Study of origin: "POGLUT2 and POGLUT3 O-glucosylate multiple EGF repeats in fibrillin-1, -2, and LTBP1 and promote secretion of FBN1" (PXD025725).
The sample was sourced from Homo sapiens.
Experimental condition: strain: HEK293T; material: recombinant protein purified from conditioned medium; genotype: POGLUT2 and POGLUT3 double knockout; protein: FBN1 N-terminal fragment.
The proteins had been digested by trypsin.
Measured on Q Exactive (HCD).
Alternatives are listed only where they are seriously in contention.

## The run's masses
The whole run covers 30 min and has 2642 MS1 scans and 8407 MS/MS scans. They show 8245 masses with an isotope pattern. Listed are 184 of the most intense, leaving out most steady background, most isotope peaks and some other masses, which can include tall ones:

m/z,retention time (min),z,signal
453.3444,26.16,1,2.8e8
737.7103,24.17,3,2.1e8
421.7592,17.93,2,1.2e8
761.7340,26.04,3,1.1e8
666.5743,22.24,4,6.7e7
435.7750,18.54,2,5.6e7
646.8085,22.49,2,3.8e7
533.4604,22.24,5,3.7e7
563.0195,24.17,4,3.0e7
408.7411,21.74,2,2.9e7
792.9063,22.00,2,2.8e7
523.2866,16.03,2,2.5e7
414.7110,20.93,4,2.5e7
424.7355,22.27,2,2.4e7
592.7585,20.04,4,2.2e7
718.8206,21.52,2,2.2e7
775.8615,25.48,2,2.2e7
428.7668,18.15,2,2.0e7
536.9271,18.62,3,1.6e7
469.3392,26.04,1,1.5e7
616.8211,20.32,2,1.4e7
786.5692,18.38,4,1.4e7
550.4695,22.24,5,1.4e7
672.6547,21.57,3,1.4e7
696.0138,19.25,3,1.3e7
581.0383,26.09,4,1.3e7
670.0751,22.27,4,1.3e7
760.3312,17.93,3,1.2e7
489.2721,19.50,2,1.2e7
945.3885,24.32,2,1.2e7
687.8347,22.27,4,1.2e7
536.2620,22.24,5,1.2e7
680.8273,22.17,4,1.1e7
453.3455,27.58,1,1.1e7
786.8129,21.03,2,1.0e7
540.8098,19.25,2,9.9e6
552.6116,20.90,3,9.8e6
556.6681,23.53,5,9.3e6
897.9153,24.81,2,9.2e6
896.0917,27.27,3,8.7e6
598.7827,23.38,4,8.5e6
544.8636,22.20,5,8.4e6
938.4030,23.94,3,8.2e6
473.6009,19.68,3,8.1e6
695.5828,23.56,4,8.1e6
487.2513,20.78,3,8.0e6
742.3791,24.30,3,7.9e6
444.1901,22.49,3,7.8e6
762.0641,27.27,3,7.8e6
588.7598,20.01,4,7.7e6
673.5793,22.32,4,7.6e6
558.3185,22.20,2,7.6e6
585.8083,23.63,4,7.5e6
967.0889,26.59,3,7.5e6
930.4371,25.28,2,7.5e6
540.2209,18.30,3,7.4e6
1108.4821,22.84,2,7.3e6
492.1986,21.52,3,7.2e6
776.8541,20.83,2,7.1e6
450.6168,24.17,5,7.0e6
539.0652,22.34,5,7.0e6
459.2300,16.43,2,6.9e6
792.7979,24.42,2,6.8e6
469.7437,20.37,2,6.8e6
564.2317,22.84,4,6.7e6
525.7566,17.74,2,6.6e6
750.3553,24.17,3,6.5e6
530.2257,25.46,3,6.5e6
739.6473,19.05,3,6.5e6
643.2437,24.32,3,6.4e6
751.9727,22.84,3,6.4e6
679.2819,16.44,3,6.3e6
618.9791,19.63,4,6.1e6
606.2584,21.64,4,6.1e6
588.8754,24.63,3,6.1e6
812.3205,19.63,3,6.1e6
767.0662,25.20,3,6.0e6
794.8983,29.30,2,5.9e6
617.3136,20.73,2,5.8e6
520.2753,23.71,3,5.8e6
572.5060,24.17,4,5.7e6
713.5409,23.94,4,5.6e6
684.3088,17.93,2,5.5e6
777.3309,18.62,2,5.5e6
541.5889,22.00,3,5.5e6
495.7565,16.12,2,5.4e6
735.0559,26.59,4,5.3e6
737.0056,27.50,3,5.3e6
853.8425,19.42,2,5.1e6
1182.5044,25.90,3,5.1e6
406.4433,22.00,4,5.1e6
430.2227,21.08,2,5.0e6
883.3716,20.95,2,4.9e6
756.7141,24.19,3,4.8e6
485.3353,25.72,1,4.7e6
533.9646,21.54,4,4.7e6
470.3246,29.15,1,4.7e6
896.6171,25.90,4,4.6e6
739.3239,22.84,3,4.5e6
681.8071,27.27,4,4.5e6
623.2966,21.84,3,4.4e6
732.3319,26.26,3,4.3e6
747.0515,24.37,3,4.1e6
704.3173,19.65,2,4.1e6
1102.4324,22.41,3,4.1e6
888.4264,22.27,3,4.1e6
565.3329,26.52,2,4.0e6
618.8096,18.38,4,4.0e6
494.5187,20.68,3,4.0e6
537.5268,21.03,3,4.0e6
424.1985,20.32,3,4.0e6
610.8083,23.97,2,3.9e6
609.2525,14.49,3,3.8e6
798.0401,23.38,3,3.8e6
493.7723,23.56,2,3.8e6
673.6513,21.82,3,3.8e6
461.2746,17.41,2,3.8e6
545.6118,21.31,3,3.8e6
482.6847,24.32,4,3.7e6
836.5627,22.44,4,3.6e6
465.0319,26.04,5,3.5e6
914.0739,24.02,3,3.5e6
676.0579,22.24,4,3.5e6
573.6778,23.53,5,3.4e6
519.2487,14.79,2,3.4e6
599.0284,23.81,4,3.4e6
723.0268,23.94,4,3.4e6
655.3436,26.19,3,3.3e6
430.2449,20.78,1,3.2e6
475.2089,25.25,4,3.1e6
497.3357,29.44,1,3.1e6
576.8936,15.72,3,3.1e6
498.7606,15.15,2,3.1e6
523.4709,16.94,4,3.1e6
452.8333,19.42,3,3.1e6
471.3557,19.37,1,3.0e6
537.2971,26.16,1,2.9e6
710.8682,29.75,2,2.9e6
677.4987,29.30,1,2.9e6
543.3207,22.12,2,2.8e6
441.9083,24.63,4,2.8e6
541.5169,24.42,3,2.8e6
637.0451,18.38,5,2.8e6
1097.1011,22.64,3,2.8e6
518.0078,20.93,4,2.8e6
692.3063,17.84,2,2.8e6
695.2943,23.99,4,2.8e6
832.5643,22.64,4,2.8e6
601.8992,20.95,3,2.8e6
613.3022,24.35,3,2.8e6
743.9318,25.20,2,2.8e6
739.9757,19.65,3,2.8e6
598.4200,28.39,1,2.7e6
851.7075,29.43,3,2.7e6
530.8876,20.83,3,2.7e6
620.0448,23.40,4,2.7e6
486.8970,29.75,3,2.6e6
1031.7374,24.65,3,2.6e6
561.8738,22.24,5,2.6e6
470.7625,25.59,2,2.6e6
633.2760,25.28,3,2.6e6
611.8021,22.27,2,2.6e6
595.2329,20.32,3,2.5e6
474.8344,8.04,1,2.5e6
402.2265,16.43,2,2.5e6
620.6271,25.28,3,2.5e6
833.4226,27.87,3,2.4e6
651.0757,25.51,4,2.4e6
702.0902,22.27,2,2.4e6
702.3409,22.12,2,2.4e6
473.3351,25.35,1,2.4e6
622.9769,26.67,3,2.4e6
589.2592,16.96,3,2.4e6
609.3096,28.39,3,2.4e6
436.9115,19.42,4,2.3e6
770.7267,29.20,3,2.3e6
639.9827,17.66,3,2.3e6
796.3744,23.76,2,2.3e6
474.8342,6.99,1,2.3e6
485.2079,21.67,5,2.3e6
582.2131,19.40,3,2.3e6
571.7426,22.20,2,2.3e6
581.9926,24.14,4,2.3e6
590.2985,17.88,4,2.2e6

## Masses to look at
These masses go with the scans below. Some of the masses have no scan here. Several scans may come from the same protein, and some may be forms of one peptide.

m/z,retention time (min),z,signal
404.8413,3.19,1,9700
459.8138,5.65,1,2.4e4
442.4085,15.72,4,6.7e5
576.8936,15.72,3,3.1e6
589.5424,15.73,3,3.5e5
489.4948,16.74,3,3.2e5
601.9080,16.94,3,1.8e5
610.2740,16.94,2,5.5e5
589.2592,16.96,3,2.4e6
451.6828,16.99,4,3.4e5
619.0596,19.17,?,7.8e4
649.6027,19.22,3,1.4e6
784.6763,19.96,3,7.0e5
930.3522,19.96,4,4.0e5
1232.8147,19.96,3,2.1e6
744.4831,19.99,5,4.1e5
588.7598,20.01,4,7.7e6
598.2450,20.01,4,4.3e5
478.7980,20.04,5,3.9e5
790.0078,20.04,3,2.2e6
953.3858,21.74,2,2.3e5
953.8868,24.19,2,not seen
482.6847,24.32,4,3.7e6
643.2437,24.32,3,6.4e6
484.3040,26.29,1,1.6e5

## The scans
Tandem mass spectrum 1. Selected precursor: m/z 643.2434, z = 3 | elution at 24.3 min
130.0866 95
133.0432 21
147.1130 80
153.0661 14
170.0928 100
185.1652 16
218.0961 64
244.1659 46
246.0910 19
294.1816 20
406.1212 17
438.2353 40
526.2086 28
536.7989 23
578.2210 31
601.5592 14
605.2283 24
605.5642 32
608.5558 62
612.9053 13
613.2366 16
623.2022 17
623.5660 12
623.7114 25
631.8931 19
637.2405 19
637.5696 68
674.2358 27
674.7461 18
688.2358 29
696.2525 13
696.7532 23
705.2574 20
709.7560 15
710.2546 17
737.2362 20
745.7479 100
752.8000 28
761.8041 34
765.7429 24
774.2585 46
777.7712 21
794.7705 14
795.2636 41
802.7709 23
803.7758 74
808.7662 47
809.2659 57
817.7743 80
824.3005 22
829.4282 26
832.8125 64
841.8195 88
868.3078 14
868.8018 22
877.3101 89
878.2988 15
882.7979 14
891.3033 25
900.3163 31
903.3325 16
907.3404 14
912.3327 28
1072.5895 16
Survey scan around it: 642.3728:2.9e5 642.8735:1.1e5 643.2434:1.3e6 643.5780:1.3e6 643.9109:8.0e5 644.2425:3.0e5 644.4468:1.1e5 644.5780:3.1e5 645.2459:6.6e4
Explained peaks:
mz,ion
147.1130,y1 +K
294.1816,y2 +F
438.2353,y4 +GS
705.2574,y12(2+)
761.8041,y13(2+) +L
841.8195,y14(2+) +C[Carbamidomethyl]
907.3404,y15(2+) +M
605.2283,y15(3+)
246.0910,b2 +NM
406.1212,b3 +C[Carbamidomethyl]
130.0866,y1-NH3
696.2525,y12-H2O(2+)
696.7532,y12-NH3(2+)
752.8000,y13-H2O(2+)
832.8125,y14-H2O(2+)
218.0961,a2
637.2405,precursor-H2O(3+)
637.5696,precursor-NH3(3+)
133.0432,C(cam) immonium
605.5642,y15(3+) isotope
Hits:
- NMC[Carbamidomethyl]LNGMC[Carbamidomethyl]INEDGSFK plus a calcium ion in place of two protons (+37.947 Da), site not determined	40%
- another sequence or form	60%
From: Fibrillin-1 (FBN1, P35555) (or a close relative), if the peptide is right

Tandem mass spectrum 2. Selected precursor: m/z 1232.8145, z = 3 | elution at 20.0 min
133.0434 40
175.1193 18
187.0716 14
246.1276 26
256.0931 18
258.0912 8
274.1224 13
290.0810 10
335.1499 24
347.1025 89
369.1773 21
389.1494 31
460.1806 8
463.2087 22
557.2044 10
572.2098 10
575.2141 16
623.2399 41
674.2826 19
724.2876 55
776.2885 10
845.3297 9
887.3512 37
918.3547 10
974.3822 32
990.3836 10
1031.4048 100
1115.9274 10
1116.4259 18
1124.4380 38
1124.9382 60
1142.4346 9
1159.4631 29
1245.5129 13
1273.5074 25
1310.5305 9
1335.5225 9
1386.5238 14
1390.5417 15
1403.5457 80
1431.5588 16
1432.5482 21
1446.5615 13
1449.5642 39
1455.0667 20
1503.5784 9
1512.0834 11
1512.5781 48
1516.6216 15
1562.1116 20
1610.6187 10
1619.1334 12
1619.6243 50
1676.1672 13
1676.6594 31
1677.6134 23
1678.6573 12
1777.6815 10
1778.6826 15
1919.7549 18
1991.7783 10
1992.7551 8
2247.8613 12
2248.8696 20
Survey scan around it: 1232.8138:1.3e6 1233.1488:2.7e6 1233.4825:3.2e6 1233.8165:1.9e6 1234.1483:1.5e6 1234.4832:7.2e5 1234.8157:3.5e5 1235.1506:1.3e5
Explained peaks: -
Hits: no peptide assigned

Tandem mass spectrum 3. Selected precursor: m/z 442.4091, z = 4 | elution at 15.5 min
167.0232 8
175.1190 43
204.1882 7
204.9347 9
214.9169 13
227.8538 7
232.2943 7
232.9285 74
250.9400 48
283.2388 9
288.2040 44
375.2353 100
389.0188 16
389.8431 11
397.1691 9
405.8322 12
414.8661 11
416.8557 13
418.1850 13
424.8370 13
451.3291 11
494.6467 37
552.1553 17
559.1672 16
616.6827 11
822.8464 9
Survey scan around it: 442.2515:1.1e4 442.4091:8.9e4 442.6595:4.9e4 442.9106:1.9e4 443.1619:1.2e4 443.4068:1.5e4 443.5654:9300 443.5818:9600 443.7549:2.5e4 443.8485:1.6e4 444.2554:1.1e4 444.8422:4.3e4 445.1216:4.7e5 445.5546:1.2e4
Explained peaks:
mz,ion
175.1190,y1 +R
288.2040,y2 +I
375.2353,y3 +S
494.6467,b8(2+)
552.1553,b9(2+) +D
616.6827,b10(2+) +E
Hits:
- DGKNC[Carbamidomethyl]EDMDEC[Carbamidomethyl]SIR plus a calcium ion in place of two protons (+37.947 Da), site not determined	40%
- another sequence or form	60%
From: Fibrillin-1 (FBN1, P35555), if the peptide is right

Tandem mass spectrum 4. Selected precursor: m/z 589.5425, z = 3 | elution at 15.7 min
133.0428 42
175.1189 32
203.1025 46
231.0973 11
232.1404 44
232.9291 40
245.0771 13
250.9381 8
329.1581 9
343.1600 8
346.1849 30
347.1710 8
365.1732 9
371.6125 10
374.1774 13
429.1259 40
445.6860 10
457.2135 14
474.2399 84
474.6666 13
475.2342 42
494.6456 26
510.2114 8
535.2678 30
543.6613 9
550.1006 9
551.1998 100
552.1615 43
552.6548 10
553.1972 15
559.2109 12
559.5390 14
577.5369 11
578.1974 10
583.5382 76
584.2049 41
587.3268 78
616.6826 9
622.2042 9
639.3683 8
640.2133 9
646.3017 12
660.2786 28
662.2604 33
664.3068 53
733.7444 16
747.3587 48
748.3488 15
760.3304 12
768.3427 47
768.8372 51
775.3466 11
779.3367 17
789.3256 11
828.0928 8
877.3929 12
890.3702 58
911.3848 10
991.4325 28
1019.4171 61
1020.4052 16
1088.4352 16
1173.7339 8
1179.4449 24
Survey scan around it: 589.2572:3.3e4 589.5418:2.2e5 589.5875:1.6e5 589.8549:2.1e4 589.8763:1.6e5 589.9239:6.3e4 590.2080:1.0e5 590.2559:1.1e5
Explained peaks:
mz,ion
175.1189,y1 +R
535.2678,y4 +C[Carbamidomethyl]SI
664.3068,y5 +E
779.3367,y6 +D
733.7444,y11(2+)
551.1998,y13(3+) +GK
371.6125,b6(2+)
429.1259,b7(2+) +D
494.6456,b8(2+) +M
552.1615,b9(2+) +D
616.6826,b10(2+) +E
646.3017,y5-H2O
583.5382,precursor-H2O(3+)
133.0428,C(cam) immonium
Hits:
- DGKNC[Carbamidomethyl]EDMDEC[Carbamidomethyl]SIR + a calcium ion in place of two protons (+37.947 Da) (site open)	90%
From: Fibrillin-1 (FBN1, P35555)

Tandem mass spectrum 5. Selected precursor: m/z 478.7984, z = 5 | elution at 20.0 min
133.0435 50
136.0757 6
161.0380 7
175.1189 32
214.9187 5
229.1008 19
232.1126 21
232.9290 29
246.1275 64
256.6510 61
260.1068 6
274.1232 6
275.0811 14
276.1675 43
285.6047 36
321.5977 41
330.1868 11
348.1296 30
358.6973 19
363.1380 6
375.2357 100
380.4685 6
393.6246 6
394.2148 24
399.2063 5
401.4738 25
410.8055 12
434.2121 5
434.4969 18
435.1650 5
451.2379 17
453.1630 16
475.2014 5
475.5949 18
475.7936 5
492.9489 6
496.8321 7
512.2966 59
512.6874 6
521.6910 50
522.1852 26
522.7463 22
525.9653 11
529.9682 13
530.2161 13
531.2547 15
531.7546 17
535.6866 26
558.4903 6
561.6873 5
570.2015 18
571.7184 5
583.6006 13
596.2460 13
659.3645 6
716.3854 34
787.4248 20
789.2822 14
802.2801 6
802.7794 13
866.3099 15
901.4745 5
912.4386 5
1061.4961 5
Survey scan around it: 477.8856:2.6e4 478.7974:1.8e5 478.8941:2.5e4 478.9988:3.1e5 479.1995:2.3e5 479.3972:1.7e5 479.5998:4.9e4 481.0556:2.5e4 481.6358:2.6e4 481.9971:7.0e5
Explained peaks:
mz,ion
175.1189,y1 +R
276.1675,y2 +T
375.2357,y3 +V
512.2966,y4 +H
256.6510,y4(2+)
659.3645,y5 +F
330.1868,y5(2+)
716.3854,y6 +G
358.6973,y6(2+)
787.4248,y7 +A
394.2148,y7(2+)
901.4745,y8 +N
451.2379,y8(2+)
1061.4961,y9 +C[Carbamidomethyl]
531.2547,y9(2+)
583.6006,y15(3+)
274.1232,b2 +C[Carbamidomethyl]I
535.6866,b9(2+)
802.2801,b13(2+)
866.3099,b15(2+) +AG
522.7463,y9-NH3(2+)
133.0435,a1
246.1275,a2
475.2014,precursor-H2O(5+)
232.1126,int. C[Carbamidomethyl]V-CO
260.1068,int. C[Carbamidomethyl]V
275.0811,int. C[Carbamidomethyl]N
531.7546,y9(2+) isotope
Hits:
- C[Carbamidomethyl]INTDGSFHC[Carbamidomethyl]VC[Carbamidomethyl]NAGFHVTR, carrying a calcium ion in place of two protons (+37.947 Da) at an undetermined site	90%
From: Fibrillin-1 (FBN1, P35555)

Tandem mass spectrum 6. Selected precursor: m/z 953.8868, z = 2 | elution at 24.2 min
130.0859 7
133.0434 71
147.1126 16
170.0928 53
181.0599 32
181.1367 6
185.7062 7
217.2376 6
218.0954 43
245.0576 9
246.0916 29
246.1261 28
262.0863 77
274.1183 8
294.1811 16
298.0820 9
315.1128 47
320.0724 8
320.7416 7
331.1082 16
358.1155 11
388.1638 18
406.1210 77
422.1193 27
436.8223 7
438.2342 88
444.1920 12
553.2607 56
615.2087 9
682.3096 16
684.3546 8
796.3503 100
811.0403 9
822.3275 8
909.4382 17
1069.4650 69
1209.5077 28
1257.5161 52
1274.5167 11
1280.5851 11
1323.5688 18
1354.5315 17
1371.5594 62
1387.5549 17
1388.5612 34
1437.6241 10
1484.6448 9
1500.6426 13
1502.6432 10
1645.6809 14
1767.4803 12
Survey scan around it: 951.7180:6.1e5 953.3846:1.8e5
Explained peaks:
mz,ion
147.1126,y1 +K
294.1811,y2 +F
438.2342,y4 +GS
553.2607,y5 +D
682.3096,y6 +E
796.3503,y7 +N
909.4382,y8 +I
1069.4650,y9 +C[Carbamidomethyl]
1257.5161,y11 +GM
1371.5594,y12 +N
1484.6448,y13 +L
262.0863,b2 +NM[Oxidation]
422.1193,b3 +C[Carbamidomethyl]
130.0859,y1-NH3
1354.5315,y12-NH3
245.0576,b2-NH3
358.1155,b3-CH4SO
388.1638,int. C[Carbamidomethyl]LN
133.0434,C(cam) immonium
Hits:
- NM[Oxidation]C[Carbamidomethyl]LNGMC[Carbamidomethyl]INEDGSFK isolated at M+1	99%
From: Fibrillin-1 (FBN1, P35555) (or a close relative)

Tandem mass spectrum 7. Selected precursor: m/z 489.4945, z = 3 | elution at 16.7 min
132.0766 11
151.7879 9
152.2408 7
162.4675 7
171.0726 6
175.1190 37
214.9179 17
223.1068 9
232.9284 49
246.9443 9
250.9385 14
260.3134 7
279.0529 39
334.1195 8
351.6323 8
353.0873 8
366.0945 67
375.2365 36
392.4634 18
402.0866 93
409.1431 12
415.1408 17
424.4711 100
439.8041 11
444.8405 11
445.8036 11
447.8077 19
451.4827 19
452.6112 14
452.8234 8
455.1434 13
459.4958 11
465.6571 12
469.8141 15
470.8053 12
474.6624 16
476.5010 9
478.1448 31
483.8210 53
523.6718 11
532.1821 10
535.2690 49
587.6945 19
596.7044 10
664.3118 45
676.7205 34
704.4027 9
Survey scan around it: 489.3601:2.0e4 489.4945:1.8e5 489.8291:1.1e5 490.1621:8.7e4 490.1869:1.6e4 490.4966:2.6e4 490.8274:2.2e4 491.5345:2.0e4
Against scan 4, the neutral mass is about 300.14 Da lighter. Shared peaks include that scan's y1, y4 and y5.
Explained peaks:
mz,ion
175.1190,y1 +R
375.2365,y3 +SI
535.2690,y4 +C[Carbamidomethyl]
664.3118,y5 +E
409.1431,y6(2+) +D[Cation:Ca]
474.6624,y7(2+) +M
532.1821,y8(2+) +D
596.7044,y9(2+) +E
676.7205,y10(2+) +C[Carbamidomethyl]
451.4827,y10(3+)
465.6571,y7-H2O(2+)
523.6718,y8-NH3(2+)
587.6945,y9-H2O(2+)
483.8210,precursor-NH3(3+)
Hits:
- NC[Carbamidomethyl]EDMDEC[Carbamidomethyl]SIR with a calcium ion in place of two protons (+37.947 Da); the site is not settled	90%
From: Fibrillin-1 (FBN1, P35555)

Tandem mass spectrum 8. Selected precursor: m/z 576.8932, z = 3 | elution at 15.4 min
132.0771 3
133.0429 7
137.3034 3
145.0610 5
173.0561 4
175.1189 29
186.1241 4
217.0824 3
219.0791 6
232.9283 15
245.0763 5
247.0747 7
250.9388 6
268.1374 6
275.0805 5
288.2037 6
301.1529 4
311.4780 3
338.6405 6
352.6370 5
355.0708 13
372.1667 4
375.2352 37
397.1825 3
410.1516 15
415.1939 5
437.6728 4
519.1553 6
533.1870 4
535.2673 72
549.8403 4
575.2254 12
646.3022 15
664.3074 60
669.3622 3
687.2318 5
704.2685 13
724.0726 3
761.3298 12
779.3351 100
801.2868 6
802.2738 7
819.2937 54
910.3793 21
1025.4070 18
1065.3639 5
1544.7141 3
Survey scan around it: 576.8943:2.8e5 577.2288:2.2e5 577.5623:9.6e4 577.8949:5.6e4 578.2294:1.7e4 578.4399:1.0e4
Compared with scan 4, this peptide measures about 37.95 Da lighter. Shared peaks include that scan's y1, y4, y5 and y6. Shifted by that mass, divided by the ion's charge: scan 4's b6(2+) to 352.6370, b7(2+) to 410.1516, b9(2+) to 533.1870.
Explained peaks:
mz,ion
175.1189,y1 +R
288.2037,y2 +I
375.2352,y3 +S
535.2673,y4 +C[Carbamidomethyl]
268.1374,y4(2+)
664.3074,y5 +E
779.3351,y6 +D
910.3793,y7 +M
1025.4070,y8 +D
173.0561,b2 +DG
301.1529,b3 +K
415.1939,b4 +N
575.2254,b5 +C[Carbamidomethyl]
704.2685,b6 +E
352.6370,b6(2+)
819.2937,b7 +D
410.1516,b7(2+)
1065.3639,b9 +MD
533.1870,b9(2+)
646.3022,y5-H2O
761.3298,y6-H2O
397.1825,b4-H2O
801.2868,b7-H2O
802.2738,b7-NH3
145.0610,a2
186.1241,int. GK
217.0824,int. ED-CO
219.0791,int. DM-CO
245.0763,int. ED
247.0747,int. DM
275.0805,int. NC[Carbamidomethyl]
519.1553,int. NC[Carbamidomethyl]ED
133.0429,C(cam) immonium
Hits:
- DGKNC[Carbamidomethyl]EDMDEC[Carbamidomethyl]SIR	99%
From: Fibrillin-1 (FBN1, P35555)

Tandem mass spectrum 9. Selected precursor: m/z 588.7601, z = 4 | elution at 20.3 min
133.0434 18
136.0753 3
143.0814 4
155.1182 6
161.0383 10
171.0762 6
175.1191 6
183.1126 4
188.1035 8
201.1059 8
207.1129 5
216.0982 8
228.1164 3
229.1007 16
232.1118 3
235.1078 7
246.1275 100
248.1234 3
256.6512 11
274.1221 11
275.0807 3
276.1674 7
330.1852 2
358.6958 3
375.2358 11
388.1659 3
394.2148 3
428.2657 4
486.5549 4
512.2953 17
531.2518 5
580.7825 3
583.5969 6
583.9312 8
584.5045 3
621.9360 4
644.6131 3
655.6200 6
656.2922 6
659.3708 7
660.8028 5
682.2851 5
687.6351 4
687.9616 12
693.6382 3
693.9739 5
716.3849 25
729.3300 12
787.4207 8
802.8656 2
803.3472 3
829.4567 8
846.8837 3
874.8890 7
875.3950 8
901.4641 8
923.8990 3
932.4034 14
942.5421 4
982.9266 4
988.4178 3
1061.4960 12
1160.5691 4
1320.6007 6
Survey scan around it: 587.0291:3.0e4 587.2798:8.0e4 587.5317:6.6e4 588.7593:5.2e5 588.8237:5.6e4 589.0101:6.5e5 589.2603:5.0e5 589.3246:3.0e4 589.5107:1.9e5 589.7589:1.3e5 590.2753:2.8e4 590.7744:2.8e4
Compared with scan 5, this peptide measures about 37.94 Da lighter. The peaks in common include that scan's y6, y6(2+), y7, y7(2+), y8, y9, y9(2+) and y15(3+).
Explained peaks:
mz,ion
175.1191,y1 +R
276.1674,y2 +T
375.2358,y3 +V
512.2953,y4 +H
256.6512,y4(2+)
330.1852,y5(2+) +F
716.3849,y6 +G
358.6958,y6(2+)
787.4207,y7 +A
394.2148,y7(2+)
901.4641,y8 +N
1061.4960,y9 +C[Carbamidomethyl]
531.2518,y9(2+)
1160.5691,y10 +V
580.7825,y10(2+)
1320.6007,y11 +C[Carbamidomethyl]
660.8028,y11(2+)
729.3300,y12(2+) +H
486.5549,y12(3+)
802.8656,y13(2+) +F
874.8890,y15(2+) +GS
583.5969,y15(3+)
932.4034,y16(2+) +D
621.9360,y16(3+)
982.9266,y17(2+) +T
655.6200,y17(3+)
693.6382,y18(3+) +N
274.1221,b2 +C[Carbamidomethyl]I
388.1659,b3 +N
923.8990,y16-NH3(2+)
133.0434,a1
246.1275,a2
584.5045,precursor-NH3(4+)
188.1035,int. NT-CO
207.1129,int. SF-CO
216.0982,int. NT
235.1078,int. SF
275.0807,int. C[Carbamidomethyl]N
583.9312,y15(3+) isotope
693.9739,y18(3+) isotope
875.3950,y15(2+) isotope
Hits:
- C[Carbamidomethyl]INTDGSFHC[Carbamidomethyl]VC[Carbamidomethyl]NAGFHVTR	99%
From: Fibrillin-1 (FBN1, P35555)

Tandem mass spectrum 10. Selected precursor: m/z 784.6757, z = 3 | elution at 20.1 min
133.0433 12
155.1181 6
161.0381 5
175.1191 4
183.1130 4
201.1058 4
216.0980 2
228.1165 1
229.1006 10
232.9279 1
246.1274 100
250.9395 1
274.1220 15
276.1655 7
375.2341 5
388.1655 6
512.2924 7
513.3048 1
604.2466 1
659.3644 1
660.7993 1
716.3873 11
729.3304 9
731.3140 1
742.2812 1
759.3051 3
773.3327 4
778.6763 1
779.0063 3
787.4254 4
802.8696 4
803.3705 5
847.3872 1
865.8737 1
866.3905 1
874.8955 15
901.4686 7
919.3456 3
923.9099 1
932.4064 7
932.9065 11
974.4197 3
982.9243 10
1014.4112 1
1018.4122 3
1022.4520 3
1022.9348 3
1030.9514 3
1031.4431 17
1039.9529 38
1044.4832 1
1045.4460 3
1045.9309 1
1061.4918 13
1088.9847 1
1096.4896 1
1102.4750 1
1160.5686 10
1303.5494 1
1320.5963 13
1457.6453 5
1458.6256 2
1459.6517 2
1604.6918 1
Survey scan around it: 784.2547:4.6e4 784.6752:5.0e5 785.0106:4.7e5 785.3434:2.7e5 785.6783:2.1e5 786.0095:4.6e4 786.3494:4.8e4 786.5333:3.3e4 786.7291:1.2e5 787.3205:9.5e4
Same neutral mass as scan 9, in a different charge state and at about the same time. Recurring here: that scan's y10, y11, y11(2+), y12(2+), y13(2+), y15(2+), y16(2+) and y17(2+).
Explained peaks:
mz,ion
175.1191,y1 +R
276.1655,y2 +T
375.2341,y3 +V
512.2924,y4 +H
659.3644,y5 +F
716.3873,y6 +G
787.4254,y7 +A
901.4686,y8 +N
1061.4918,y9 +C[Carbamidomethyl]
1160.5686,y10 +V
1320.5963,y11 +C[Carbamidomethyl]
660.7993,y11(2+)
1457.6453,y12 +H
729.3304,y12(2+)
1604.6918,y13 +F
802.8696,y13(2+)
874.8955,y15(2+) +GS
932.4064,y16(2+) +D
982.9243,y17(2+) +T
1039.9529,y18(2+) +N
1096.4896,y19(2+) +I
274.1220,b2 +C[Carbamidomethyl]I
388.1655,b3 +N
604.2466,b5 +TD
1044.4832,y9-NH3
1303.5494,y11-NH3
865.8737,y15-H2O(2+)
866.3905,y15-NH3(2+)
974.4197,y17-NH3(2+)
1030.9514,y18-H2O(2+)
1031.4431,y18-NH3(2+)
1014.4112,b9-H2O
133.0433,a1
246.1274,a2
778.6763,precursor-H2O(3+)
779.0063,precursor-NH3(3+)
216.0980,int. NT
803.3705,y13(2+) isotope
932.9065,y16(2+) isotope
Hits:
- C[Carbamidomethyl]INTDGSFHC[Carbamidomethyl]VC[Carbamidomethyl]NAGFHVTR	99%
From: Fibrillin-1 (FBN1, P35555)

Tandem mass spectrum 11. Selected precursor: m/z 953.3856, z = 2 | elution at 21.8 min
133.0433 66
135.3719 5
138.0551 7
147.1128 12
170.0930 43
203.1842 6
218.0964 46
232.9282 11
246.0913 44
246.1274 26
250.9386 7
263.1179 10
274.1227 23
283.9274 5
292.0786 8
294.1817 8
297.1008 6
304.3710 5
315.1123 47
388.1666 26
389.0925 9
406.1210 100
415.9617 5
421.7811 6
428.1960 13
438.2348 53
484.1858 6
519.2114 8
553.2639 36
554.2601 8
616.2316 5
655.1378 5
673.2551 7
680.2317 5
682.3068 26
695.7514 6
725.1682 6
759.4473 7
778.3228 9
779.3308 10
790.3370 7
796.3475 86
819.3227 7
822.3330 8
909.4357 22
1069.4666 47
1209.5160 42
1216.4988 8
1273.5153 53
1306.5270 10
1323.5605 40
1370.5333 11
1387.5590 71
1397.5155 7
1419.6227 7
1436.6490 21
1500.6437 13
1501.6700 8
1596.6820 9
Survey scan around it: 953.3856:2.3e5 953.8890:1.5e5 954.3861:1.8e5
Explained peaks:
mz,ion
147.1128,y1 +K
294.1817,y2 +F
438.2348,y4 +GS
553.2639,y5 +D
682.3068,y6 +E
796.3475,y7 +N
909.4357,y8 +I
1069.4666,y9 +C[Carbamidomethyl]
1216.4988,y10 +M[Oxidation]
1273.5153,y11 +G
1387.5590,y12 +N
1500.6437,y13 +L
246.0913,b2 +NM
406.1210,b3 +C[Carbamidomethyl]
519.2114,b4 +L
779.3308,y7-NH3
1209.5160,y11-CH4SO
1323.5605,y12-CH4SO
1370.5333,y12-NH3
1436.6490,y13-CH4SO
1596.6820,y14-CH4SO
822.3330,y14-NH3(2+)
389.0925,b3-NH3
616.2316,b5-NH3
673.2551,b6-NH3
218.0964,a2
246.1274,int. C[Carbamidomethyl]L-CO
274.1227,int. C[Carbamidomethyl]L
292.0786,int. MC[Carbamidomethyl]
388.1666,int. C[Carbamidomethyl]LN
133.0433,C(cam) immonium
Hits:
- NMC[Carbamidomethyl]LNGM[Oxidation]C[Carbamidomethyl]INEDGSFK	99%
From: Fibrillin-1 (FBN1, P35555) (or a close relative)

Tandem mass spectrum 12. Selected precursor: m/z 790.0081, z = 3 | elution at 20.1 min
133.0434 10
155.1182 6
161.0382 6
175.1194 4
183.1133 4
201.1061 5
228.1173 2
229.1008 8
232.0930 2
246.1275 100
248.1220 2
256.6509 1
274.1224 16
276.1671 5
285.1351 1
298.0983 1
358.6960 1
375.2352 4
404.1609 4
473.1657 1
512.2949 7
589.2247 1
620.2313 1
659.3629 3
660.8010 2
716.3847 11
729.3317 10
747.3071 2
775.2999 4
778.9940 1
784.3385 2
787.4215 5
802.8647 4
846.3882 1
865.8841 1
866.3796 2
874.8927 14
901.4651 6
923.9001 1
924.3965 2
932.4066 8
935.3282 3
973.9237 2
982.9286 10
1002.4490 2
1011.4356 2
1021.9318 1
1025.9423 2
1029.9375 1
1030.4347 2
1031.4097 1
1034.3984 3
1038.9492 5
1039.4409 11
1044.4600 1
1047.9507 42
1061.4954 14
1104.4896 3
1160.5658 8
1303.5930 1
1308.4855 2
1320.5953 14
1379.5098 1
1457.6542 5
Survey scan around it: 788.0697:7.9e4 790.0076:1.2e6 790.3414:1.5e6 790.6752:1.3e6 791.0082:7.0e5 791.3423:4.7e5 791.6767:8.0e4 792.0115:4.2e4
Explained peaks: -
Hits: unidentified

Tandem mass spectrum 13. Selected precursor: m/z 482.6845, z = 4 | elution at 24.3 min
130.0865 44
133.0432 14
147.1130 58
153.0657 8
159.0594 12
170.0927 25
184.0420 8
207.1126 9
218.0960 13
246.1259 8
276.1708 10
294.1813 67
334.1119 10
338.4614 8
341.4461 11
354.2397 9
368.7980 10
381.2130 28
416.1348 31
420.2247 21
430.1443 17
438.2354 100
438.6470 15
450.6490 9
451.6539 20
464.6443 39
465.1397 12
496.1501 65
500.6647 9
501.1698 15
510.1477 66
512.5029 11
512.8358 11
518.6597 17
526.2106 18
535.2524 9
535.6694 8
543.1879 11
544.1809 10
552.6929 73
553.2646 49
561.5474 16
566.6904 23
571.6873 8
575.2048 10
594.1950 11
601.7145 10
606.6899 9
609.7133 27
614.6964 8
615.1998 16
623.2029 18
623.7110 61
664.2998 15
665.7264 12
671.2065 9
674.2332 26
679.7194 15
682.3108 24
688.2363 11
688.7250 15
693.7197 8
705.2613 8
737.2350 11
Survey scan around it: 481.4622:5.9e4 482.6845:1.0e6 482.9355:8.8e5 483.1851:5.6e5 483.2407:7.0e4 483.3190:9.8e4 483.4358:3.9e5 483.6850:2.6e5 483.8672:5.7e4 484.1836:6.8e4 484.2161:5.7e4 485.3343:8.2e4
Explained peaks: -
Hits: none found

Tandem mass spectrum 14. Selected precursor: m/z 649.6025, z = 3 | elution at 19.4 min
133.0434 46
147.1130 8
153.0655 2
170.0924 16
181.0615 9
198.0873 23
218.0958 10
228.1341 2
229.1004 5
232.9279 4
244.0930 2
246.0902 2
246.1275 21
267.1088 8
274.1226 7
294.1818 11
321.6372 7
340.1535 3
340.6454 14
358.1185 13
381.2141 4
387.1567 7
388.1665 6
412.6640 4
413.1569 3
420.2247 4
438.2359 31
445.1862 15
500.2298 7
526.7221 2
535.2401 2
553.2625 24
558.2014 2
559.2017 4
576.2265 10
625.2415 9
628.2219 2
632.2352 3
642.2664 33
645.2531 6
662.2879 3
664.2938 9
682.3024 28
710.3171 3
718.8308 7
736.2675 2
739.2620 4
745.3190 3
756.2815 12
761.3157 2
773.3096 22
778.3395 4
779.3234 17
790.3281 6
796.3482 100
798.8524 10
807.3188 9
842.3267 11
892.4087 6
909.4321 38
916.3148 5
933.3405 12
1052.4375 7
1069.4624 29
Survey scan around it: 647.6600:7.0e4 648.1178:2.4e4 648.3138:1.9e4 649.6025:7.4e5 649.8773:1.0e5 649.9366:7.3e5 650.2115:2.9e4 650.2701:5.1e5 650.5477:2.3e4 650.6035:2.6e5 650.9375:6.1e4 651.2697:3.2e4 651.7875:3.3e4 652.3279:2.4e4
Compared with scan 11, the neutral mass is about 41.03 Da heavier. The peaks in common include scan 11's y1, y2, y4, y5, y6, y7, y8 and y9.
Explained peaks:
mz,ion
147.1130,y1 +K
294.1818,y2 +F
381.2141,y3 +S
438.2359,y4 +G
553.2625,y5 +D
682.3024,y6 +E
796.3482,y7 +N
909.4321,y8 +I
1069.4624,y9 +C[Carbamidomethyl]
535.2401,y9(2+)
576.2265,b4
420.2247,y4-H2O
664.2938,y6-H2O
778.3395,y7-H2O
779.3234,y7-NH3
892.4087,y8-NH3
1052.4375,y9-NH3
526.7221,y9-NH3(2+)
559.2017,b4-NH3
228.1341,int. LN
244.0930,int. NE
246.1275,int. C[Carbamidomethyl]L-CO
274.1226,int. C[Carbamidomethyl]L
388.1665,int. C[Carbamidomethyl]LN
445.1862,int. C[Carbamidomethyl]LNG
133.0434,C(cam) immonium
Hits:
- [Carbamidomethyl]-NMC[Carbamidomethyl]LNGMC[Carbamidomethyl]INEDGSFK	50%
- NM[Carbamidomethyl]C[Carbamidomethyl]LNGMC[Carbamidomethyl]INEDGSFK	5%
- another sequence or form	45%
The site of the modification is ambiguous.
From: Fibrillin-1 (FBN1, P35555) (or a close relative), if the peptide is right

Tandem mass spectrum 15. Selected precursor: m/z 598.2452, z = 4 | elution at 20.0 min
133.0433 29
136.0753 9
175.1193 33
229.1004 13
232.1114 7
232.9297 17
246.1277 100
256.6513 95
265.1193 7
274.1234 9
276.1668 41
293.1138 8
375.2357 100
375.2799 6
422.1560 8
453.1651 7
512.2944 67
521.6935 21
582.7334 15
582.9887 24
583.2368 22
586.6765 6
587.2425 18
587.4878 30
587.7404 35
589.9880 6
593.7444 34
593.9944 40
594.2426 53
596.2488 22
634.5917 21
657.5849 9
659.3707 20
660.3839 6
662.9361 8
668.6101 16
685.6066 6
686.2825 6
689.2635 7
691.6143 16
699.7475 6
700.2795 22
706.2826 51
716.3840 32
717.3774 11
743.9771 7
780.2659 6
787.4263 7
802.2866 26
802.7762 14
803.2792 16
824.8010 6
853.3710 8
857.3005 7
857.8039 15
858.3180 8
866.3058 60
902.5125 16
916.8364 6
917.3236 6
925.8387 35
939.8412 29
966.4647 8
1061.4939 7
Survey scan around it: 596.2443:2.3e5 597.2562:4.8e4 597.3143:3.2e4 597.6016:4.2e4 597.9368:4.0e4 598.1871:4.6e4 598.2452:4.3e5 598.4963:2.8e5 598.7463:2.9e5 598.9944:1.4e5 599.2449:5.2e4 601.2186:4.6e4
Same neutral mass as scan 5, at another charge and at about the same time. Shared peaks include scan 5's y2, y3, y4, y4(2+), y5, y6, y7 and y9.
Explained peaks:
mz,ion
175.1193,y1 +R
276.1668,y2 +T
375.2357,y3 +V
512.2944,y4 +H
256.6513,y4(2+)
659.3707,y5 +F
716.3840,y6 +G
787.4263,y7 +A
1061.4939,y9 +C[Carbamidomethyl]N
634.5917,y16(3+)
706.2826,y18(3+) +NT
743.9771,y19(3+) +I
274.1234,b2 +C[Carbamidomethyl]I
802.2866,b13(2+)
866.3058,b15(2+) +AG
939.8412,b16(2+) +F
857.3005,b15-H2O(2+)
857.8039,b15-NH3(2+)
133.0433,a1
246.1277,a2
593.7444,precursor-H2O(4+)
593.9944,precursor-NH3(4+)
594.2426,precursor-NH3(4+) isotope
Hits:
- C[Carbamidomethyl]INTDGSFHC[Carbamidomethyl]VC[Carbamidomethyl]NAGFHVTR + a calcium ion in place of two protons (+37.947 Da) (site open)	90%
From: Fibrillin-1 (FBN1, P35555)

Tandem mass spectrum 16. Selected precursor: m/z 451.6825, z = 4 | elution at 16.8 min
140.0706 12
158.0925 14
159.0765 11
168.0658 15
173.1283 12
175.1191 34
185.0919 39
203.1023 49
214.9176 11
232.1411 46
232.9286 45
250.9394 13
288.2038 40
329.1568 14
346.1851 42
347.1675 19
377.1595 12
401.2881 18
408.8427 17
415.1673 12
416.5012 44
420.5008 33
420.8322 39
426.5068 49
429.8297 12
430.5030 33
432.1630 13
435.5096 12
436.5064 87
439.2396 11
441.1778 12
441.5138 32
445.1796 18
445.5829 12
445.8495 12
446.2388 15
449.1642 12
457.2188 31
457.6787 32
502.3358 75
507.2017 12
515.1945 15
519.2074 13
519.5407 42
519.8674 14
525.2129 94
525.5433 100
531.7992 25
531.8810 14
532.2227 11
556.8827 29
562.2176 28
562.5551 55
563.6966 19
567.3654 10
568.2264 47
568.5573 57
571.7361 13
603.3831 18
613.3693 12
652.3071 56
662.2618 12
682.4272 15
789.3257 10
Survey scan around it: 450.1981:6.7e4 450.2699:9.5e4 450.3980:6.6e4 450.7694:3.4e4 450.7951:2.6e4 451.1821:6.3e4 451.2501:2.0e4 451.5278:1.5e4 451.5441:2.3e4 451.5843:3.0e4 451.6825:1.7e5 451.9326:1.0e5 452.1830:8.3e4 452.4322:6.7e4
Explained peaks:
mz,ion
175.1191,y1 +R
232.1411,y2 +G
346.1851,y3 +N
457.6787,y7(2+)
515.1945,y8(2+) +D
571.7361,y9(2+) +I
525.2129,y12(3+) +C[Carbamidomethyl]RD
568.2264,y13(3+) +E
662.2618,b5
158.0925,y1-NH3
329.1568,y3-NH3
457.2188,y4-NH3
449.1642,y7-NH3(2+)
203.1023,a2
525.5433,y12(3+) isotope
568.5573,y13(3+) isotope
Hits:
- TEC[Carbamidomethyl]RDIDEC[Carbamidomethyl]LQNGR plus a calcium ion in place of two protons (+37.947 Da), site not determined	90%
From: Fibrillin-1 (FBN1, P35555)

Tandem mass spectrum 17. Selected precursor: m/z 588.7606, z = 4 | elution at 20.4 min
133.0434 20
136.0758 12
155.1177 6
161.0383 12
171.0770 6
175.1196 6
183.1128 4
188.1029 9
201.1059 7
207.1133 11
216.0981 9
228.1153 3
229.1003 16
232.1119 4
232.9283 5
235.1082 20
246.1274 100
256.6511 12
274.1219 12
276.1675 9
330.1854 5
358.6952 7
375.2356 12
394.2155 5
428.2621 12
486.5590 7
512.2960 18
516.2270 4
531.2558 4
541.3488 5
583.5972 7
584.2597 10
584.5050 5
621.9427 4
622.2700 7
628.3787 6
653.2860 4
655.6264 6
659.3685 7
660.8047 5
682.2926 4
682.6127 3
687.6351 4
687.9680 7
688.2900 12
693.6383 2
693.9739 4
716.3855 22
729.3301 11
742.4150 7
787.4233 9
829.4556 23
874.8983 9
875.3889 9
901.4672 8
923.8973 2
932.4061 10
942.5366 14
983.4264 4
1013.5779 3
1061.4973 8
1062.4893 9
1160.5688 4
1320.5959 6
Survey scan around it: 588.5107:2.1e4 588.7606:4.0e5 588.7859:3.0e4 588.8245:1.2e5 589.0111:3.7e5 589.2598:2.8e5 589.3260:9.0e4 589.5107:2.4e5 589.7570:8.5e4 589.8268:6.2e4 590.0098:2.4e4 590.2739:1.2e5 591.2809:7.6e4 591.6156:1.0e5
Same precursor as scan 9 and at about the same time. Recurring here: scan 9's y12(2+), y12(3+), y15(2+), y15(3+), y16(2+), y16(3+), y17(3+) and y18(3+).
Explained peaks:
mz,ion
175.1196,y1 +R
276.1675,y2 +T
375.2356,y3 +V
512.2960,y4 +H
256.6511,y4(2+)
659.3685,y5 +F
330.1854,y5(2+)
716.3855,y6 +G
358.6952,y6(2+)
787.4233,y7 +A
394.2155,y7(2+)
901.4672,y8 +N
1061.4973,y9 +C[Carbamidomethyl]
531.2558,y9(2+)
1160.5688,y10 +V
1320.5959,y11 +C[Carbamidomethyl]
660.8047,y11(2+)
729.3301,y12(2+) +H
486.5590,y12(3+)
874.8983,y15(2+) +GSF
583.5972,y15(3+)
932.4061,y16(2+) +D
621.9427,y16(3+)
655.6264,y17(3+) +T
693.6383,y18(3+) +N
274.1219,b2 +C[Carbamidomethyl]I
923.8973,y16-NH3(2+)
133.0434,a1
246.1274,a2
584.2597,precursor-H2O(4+)
584.5050,precursor-NH3(4+)
188.1029,int. NT-CO
207.1133,int. SF-CO
216.0981,int. NT
235.1082,int. SF
693.9739,y18(3+) isotope
Hits:
- C[Carbamidomethyl]INTDGSFHC[Carbamidomethyl]VC[Carbamidomethyl]NAGFHVTR	99%
From: Fibrillin-1 (FBN1, P35555)

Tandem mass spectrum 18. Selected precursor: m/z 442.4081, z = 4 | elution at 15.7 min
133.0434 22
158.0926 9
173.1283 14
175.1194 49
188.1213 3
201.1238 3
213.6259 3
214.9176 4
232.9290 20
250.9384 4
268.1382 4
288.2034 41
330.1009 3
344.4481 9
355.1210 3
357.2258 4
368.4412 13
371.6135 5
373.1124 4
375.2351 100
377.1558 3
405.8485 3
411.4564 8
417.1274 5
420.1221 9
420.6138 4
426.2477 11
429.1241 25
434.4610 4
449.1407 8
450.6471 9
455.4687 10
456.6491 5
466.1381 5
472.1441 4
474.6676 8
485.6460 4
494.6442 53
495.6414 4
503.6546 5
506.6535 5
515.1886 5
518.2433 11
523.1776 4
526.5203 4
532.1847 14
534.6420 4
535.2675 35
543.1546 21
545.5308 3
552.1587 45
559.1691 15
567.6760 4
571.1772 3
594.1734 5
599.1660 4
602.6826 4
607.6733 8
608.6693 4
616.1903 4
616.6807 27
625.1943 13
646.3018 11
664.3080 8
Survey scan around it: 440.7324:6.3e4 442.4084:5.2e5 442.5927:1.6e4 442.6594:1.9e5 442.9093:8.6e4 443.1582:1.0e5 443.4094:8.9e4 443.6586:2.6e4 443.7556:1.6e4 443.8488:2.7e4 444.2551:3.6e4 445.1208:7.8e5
The same neutral mass as scan 4, at another charge and at about the same time. A modification may sit on another residue here, which would move the fragments between the two sites. The peaks in common include that scan's b7(2+), b8(2+), b9(2+), b10(2+), y1, y4 and y5.
Explained peaks:
mz,ion
175.1194,y1 +R
288.2034,y2 +I
375.2351,y3 +S
188.1213,y3(2+)
535.2675,y4 +C[Carbamidomethyl]
268.1382,y4(2+)
664.3080,y5 +E
532.1847,y8(2+) +D[Cation:Ca]MD
429.1241,b7(2+)
494.6442,b8(2+) +M
552.1587,b9(2+) +D
616.6807,b10(2+) +E
158.0926,y1-NH3
357.2258,y3-H2O
518.2433,y4-NH3
646.3018,y5-H2O
523.1776,y8-H2O(2+)
420.1221,b7-H2O(2+)
420.6138,b7-NH3(2+)
543.1546,b9-H2O(2+)
607.6733,b10-H2O(2+)
173.1283,int. SI-CO
201.1238,int. SI
133.0434,C(cam) immonium
Hits:
- DGKNC[Carbamidomethyl]EDMDEC[Carbamidomethyl]SIR and a calcium ion in place of two protons (+37.947 Da), position not fixed by the fragments	90%
From: Fibrillin-1 (FBN1, P35555)

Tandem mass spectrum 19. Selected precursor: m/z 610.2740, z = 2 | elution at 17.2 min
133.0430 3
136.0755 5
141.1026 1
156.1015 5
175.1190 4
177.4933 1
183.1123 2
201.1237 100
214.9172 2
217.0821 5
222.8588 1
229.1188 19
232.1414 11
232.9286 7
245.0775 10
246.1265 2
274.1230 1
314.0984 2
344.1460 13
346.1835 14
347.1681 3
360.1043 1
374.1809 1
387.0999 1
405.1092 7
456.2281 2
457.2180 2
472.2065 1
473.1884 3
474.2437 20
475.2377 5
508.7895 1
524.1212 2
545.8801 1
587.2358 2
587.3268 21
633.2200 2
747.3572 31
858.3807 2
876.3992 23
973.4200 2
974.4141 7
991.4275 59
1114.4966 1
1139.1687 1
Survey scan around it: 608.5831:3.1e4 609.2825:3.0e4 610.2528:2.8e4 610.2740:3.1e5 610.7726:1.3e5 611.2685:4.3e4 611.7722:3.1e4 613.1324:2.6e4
Against scan 16, the neutral mass is about 584.17 Da lighter. Shared peaks include that scan's y1, y2 and y3.
Explained peaks:
mz,ion
175.1190,y1 +R
232.1414,y2 +G
346.1835,y3 +N
474.2437,y4 +Q
587.3268,y5 +L
747.3572,y6 +C[Carbamidomethyl]
374.1809,y6(2+)
876.3992,y7 +E
991.4275,y8 +D
229.1188,b2 +DI
344.1460,b3 +D
473.1884,b4 +E
633.2200,b5 +C[Carbamidomethyl]
457.2180,y4-NH3
973.4200,y8-H2O
201.1237,a2
217.0821,int. DE-CO
245.0775,int. DE
246.1265,int. C[Carbamidomethyl]L-CO
274.1230,int. C[Carbamidomethyl]L
387.0999,int. DEC[Carbamidomethyl]-H2O
405.1092,int. DEC[Carbamidomethyl]
133.0430,C(cam) immonium
Hits:
- DIDEC[Carbamidomethyl]LQNGR	99%
From: Fibrillin-1 (FBN1, P35555)

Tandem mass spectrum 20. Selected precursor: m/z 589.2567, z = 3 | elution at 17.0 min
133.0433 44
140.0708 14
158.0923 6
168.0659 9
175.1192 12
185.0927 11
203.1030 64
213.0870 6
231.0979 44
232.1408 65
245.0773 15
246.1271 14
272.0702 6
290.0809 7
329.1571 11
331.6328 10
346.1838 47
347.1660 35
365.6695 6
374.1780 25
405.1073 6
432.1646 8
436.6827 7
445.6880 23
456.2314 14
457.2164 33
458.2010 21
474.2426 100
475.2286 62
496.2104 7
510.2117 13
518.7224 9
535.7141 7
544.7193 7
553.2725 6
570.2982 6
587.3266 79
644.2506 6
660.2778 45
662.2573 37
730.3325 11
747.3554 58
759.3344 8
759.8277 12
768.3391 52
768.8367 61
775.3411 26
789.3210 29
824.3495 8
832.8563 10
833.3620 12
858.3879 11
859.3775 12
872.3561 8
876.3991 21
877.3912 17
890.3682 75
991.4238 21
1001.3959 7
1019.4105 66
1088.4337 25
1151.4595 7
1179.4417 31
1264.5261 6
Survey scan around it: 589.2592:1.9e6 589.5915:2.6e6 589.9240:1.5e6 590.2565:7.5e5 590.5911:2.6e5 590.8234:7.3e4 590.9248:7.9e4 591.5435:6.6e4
Compared with scan 16, this peptide measures about 37.95 Da lighter. Shared peaks include scan 16's b5, y1, y2 and y3.
Explained peaks:
mz,ion
175.1192,y1 +R
232.1408,y2 +G
346.1838,y3 +N
474.2426,y4 +Q
587.3266,y5 +L
747.3554,y6 +C[Carbamidomethyl]
374.1780,y6(2+)
876.3991,y7 +E
991.4238,y8 +D
768.3391,y12(2+)
832.8563,y13(2+) +E
231.0979,b2 +TE
662.2573,b5 +C[Carbamidomethyl]RD
331.6328,b5(2+)
775.3411,b6 +I
890.3682,b7 +D
445.6880,b7(2+)
1019.4105,b8 +E
510.2117,b8(2+)
1179.4417,b9 +C[Carbamidomethyl]
158.0923,y1-NH3
329.1571,y3-NH3
456.2314,y4-H2O
457.2164,y4-NH3
570.2982,y5-NH3
730.3325,y6-NH3
365.6695,y6-NH3(2+)
858.3879,y7-H2O
859.3775,y7-NH3
759.3344,y12-H2O(2+)
759.8277,y12-NH3(2+)
824.3495,y13-NH3(2+)
213.0870,b2-H2O
644.2506,b5-H2O
872.3561,b7-H2O
436.6827,b7-H2O(2+)
1001.3959,b8-H2O
203.1030,a2
245.0773,int. DE
272.0702,int. EC[Carbamidomethyl]-H2O
290.0809,int. EC[Carbamidomethyl]
405.1073,int. DEC[Carbamidomethyl]
432.1646,int. C[Carbamidomethyl]RD
133.0433,C(cam) immonium
768.8367,y12(2+) isotope
833.3620,y13(2+) isotope
Hits:
- TEC[Carbamidomethyl]RDIDEC[Carbamidomethyl]LQNGR	90%
From: Fibrillin-1 (FBN1, P35555)

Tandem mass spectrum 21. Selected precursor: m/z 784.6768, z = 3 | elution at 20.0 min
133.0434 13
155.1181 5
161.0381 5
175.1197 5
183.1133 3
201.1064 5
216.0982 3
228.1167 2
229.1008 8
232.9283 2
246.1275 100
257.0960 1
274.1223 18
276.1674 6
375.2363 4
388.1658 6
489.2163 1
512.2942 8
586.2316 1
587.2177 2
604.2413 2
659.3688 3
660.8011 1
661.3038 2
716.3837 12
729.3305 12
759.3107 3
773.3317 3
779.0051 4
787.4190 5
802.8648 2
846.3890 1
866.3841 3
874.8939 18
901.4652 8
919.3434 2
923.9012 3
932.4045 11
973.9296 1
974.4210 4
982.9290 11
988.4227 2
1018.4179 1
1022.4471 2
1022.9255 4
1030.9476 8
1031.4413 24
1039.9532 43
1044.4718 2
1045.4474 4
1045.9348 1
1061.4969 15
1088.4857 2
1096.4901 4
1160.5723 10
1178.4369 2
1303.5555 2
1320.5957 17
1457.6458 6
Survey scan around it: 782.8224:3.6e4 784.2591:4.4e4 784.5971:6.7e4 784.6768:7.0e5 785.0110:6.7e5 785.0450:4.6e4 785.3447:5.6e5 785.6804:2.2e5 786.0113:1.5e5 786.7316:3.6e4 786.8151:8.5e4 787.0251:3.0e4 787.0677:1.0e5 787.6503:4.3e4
The same neutral mass as scan 9, at another charge and at about the same time. Recurring here: that scan's y10, y11, y11(2+), y12(2+), y13(2+), y15(2+), y16(2+) and y17(2+).
Explained peaks:
mz,ion
175.1197,y1 +R
276.1674,y2 +T
375.2363,y3 +V
512.2942,y4 +H
659.3688,y5 +F
716.3837,y6 +G
787.4190,y7 +A
901.4652,y8 +N
1061.4969,y9 +C[Carbamidomethyl]
1160.5723,y10 +V
1320.5957,y11 +C[Carbamidomethyl]
660.8011,y11(2+)
1457.6458,y12 +H
729.3305,y12(2+)
802.8648,y13(2+) +F
846.3890,y14(2+) +S
874.8939,y15(2+) +G
932.4045,y16(2+) +D
982.9290,y17(2+) +T
1039.9532,y18(2+) +N
1096.4901,y19(2+) +I
274.1223,b2 +C[Carbamidomethyl]I
388.1658,b3 +N
489.2163,b4 +T
604.2413,b5 +D
1044.4718,y9-NH3
866.3841,y15-NH3(2+)
923.9012,y16-NH3(2+)
973.9296,y17-H2O(2+)
974.4210,y17-NH3(2+)
1030.9476,y18-H2O(2+)
1031.4413,y18-NH3(2+)
586.2316,b5-H2O
587.2177,b5-NH3
133.0434,a1
246.1275,a2
779.0051,precursor-NH3(3+)
216.0982,int. NT
Hits:
- C[Carbamidomethyl]INTDGSFHC[Carbamidomethyl]VC[Carbamidomethyl]NAGFHVTR	99%
From: Fibrillin-1 (FBN1, P35555)

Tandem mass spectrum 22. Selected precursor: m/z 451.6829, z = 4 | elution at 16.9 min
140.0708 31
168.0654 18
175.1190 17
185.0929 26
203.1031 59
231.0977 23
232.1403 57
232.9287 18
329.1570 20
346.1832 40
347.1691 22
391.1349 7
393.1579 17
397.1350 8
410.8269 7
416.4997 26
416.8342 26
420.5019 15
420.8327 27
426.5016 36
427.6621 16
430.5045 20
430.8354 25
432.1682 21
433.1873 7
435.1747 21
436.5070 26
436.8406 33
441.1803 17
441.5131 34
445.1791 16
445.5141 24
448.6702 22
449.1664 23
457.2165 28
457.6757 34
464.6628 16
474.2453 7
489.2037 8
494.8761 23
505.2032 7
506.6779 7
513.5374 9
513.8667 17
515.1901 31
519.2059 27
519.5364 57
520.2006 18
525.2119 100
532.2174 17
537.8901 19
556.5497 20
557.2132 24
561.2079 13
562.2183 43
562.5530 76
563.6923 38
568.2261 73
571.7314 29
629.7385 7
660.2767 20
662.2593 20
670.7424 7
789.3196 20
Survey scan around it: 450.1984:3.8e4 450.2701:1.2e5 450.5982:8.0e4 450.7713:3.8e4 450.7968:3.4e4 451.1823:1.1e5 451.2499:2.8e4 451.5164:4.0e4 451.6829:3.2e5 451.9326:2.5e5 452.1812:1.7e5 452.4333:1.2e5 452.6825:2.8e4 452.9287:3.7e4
The same precursor as scan 16 and at about the same time. The peaks in common include that scan's y1, y2, y3, y7(2+), y8(2+), y9(2+), y12(3+) and y13(3+).
Explained peaks:
mz,ion
175.1190,y1 +R
232.1403,y2 +G
346.1832,y3 +N
474.2453,y4 +Q
457.6757,y7(2+) +E[Cation:Ca]C[Carbamidomethyl]L
515.1901,y8(2+) +D
571.7314,y9(2+) +I
525.2119,y12(3+) +C[Carbamidomethyl]RD
568.2261,y13(3+) +E
231.0977,b2 +TE
391.1349,b3 +C[Carbamidomethyl]
662.2593,b5 +RD
329.1570,y3-NH3
457.2165,y4-NH3
448.6702,y7-H2O(2+)
449.1664,y7-NH3(2+)
506.6779,y8-NH3(2+)
203.1031,a2
432.1682,int. C[Carbamidomethyl]RD
561.2079,int. EC[Carbamidomethyl]RD
Hits:
- TEC[Carbamidomethyl]RDIDEC[Carbamidomethyl]LQNGR plus a calcium ion in place of two protons (+37.947 Da), site not determined	90%
From: Fibrillin-1 (FBN1, P35555)

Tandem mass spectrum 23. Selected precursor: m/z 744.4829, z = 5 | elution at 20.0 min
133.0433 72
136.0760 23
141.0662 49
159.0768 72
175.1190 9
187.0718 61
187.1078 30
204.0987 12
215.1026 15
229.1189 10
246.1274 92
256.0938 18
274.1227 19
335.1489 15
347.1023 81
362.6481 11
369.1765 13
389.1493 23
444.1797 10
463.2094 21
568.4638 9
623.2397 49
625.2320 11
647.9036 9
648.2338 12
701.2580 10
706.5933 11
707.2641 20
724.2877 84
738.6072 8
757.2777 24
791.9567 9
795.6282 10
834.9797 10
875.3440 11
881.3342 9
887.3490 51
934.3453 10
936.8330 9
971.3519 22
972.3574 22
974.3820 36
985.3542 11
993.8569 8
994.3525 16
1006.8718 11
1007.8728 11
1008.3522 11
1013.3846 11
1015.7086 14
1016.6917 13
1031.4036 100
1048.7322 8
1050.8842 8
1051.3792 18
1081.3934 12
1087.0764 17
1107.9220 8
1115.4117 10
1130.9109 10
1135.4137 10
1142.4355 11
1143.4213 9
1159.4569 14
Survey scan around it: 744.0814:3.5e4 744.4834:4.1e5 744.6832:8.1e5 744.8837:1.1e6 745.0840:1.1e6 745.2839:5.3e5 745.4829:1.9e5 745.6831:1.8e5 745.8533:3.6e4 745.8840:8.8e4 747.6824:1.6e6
Explained peaks:
mz,ion
175.1190,y1 +R
335.1489,y2 +C[Carbamidomethyl]
463.2094,y3 +Q
623.2397,y4 +C[Carbamidomethyl]
724.2877,y5 +T
362.6481,y5(2+)
887.3490,y6 +Y
444.1797,y6(2+)
974.3820,y7 +S
1031.4036,y8 +G
1159.4569,y9 +Q
971.3519,y16(2+)
1006.8718,y17(2+) +A
1135.4137,y19(2+) +PC[Carbamidomethyl]
934.3453,y23(3+)
1015.7086,y25(3+) +DE
1048.7322,y26(3+) +V
1087.0764,y27(3+) +D
187.0718,b2 +GE
347.1023,b3 +C[Carbamidomethyl]
707.2641,y5-NH3
1142.4355,y9-NH3
159.0768,a2
187.1078,int. DV-CO
215.1026,int. DV
229.1189,int. ID
246.1274,int. C[Carbamidomethyl]I-CO
274.1227,int. C[Carbamidomethyl]I
389.1493,int. C[Carbamidomethyl]ID
133.0433,C(cam) immonium
136.0760,Y immonium
Hits:
- GEC[Carbamidomethyl]IDVDEC[Carbamidomethyl]EKNPC[Carbamidomethyl]AGGEC[Carbamidomethyl]INNQGSYTC[Carbamidomethyl]QC[Carbamidomethyl]R with a calcium ion in place of two protons (+37.947 Da); the site is not settled	90%
From: Fibrillin-1 (FBN1, P35555)

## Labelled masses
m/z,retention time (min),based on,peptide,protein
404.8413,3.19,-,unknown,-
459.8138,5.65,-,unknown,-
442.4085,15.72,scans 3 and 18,DGKNC[Carbamidomethyl]EDMDEC[Carbamidomethyl]SIR with a calcium ion in place of two protons (+37.947 Da) (unlocalised),FBN1
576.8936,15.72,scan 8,DGKNC[Carbamidomethyl]EDMDEC[Carbamidomethyl]SIR,FBN1
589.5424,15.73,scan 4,"DGKNC[Carbamidomethyl]EDMDEC[Carbamidomethyl]SIR and a calcium ion in place of two protons (+37.947 Da), position not fixed by the fragments",FBN1
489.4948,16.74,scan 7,"NC[Carbamidomethyl]EDMDEC[Carbamidomethyl]SIR plus a calcium ion in place of two protons (+37.947 Da), site not determined",FBN1
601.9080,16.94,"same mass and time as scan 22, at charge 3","TEC[Carbamidomethyl]RDIDEC[Carbamidomethyl]LQNGR, carrying a calcium ion in place of two protons (+37.947 Da) at an undetermined site",FBN1
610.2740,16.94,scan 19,DIDEC[Carbamidomethyl]LQNGR,FBN1
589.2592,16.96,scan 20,TEC[Carbamidomethyl]RDIDEC[Carbamidomethyl]LQNGR,FBN1
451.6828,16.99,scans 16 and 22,TEC[Carbamidomethyl]RDIDEC[Carbamidomethyl]LQNGR + a calcium ion in place of two protons (+37.947 Da) (site open),FBN1
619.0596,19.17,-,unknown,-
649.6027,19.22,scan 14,[Carbamidomethyl]-NMC[Carbamidomethyl]LNGMC[Carbamidomethyl]INEDGSFK (uncertain),"FBN1 (or a close relative), if the peptide is right"
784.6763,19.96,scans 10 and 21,C[Carbamidomethyl]INTDGSFHC[Carbamidomethyl]VC[Carbamidomethyl]NAGFHVTR,FBN1
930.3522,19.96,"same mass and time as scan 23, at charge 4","GEC[Carbamidomethyl]IDVDEC[Carbamidomethyl]EKNPC[Carbamidomethyl]AGGEC[Carbamidomethyl]INNQGSYTC[Carbamidomethyl]QC[Carbamidomethyl]R, carrying a calcium ion in place of two protons (+37.947 Da) at an undetermined site",FBN1
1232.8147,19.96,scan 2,unknown,-
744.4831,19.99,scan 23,"GEC[Carbamidomethyl]IDVDEC[Carbamidomethyl]EKNPC[Carbamidomethyl]AGGEC[Carbamidomethyl]INNQGSYTC[Carbamidomethyl]QC[Carbamidomethyl]R plus a calcium ion in place of two protons (+37.947 Da), site not determined",FBN1
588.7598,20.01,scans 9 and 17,C[Carbamidomethyl]INTDGSFHC[Carbamidomethyl]VC[Carbamidomethyl]NAGFHVTR,FBN1
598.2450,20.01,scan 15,"C[Carbamidomethyl]INTDGSFHC[Carbamidomethyl]VC[Carbamidomethyl]NAGFHVTR and a calcium ion in place of two protons (+37.947 Da), position not fixed by the fragments",FBN1
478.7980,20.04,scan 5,"C[Carbamidomethyl]INTDGSFHC[Carbamidomethyl]VC[Carbamidomethyl]NAGFHVTR plus a calcium ion in place of two protons (+37.947 Da), site not determined",FBN1
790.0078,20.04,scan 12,unknown,-
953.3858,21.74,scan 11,NMC[Carbamidomethyl]LNGM[Oxidation]C[Carbamidomethyl]INEDGSFK,FBN1 (or a close relative)
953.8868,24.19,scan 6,NM[Oxidation]C[Carbamidomethyl]LNGMC[Carbamidomethyl]INEDGSFK isolated at M+1,FBN1 (or a close relative)
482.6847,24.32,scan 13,unknown,-
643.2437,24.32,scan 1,"NMC[Carbamidomethyl]LNGMC[Carbamidomethyl]INEDGSFK, carrying a calcium ion in place of two protons (+37.947 Da) at an undetermined site (only a guess)","FBN1 (or a close relative), if the peptide is right"
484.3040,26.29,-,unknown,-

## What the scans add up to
- Scans 4, 5, 6, 7, 8, 9, 10, 11, 15, 16, 17, 18, 19, 20, 21, 22 and 23: 7 peptides of Fibrillin-1 (FBN1, P35555). These scans cover residues 486-516, 526-539 and 546-595 of its 2871 residues. 1 of the peptides could also come from a close relative. Scans 1, 3 and 14 may belong here too.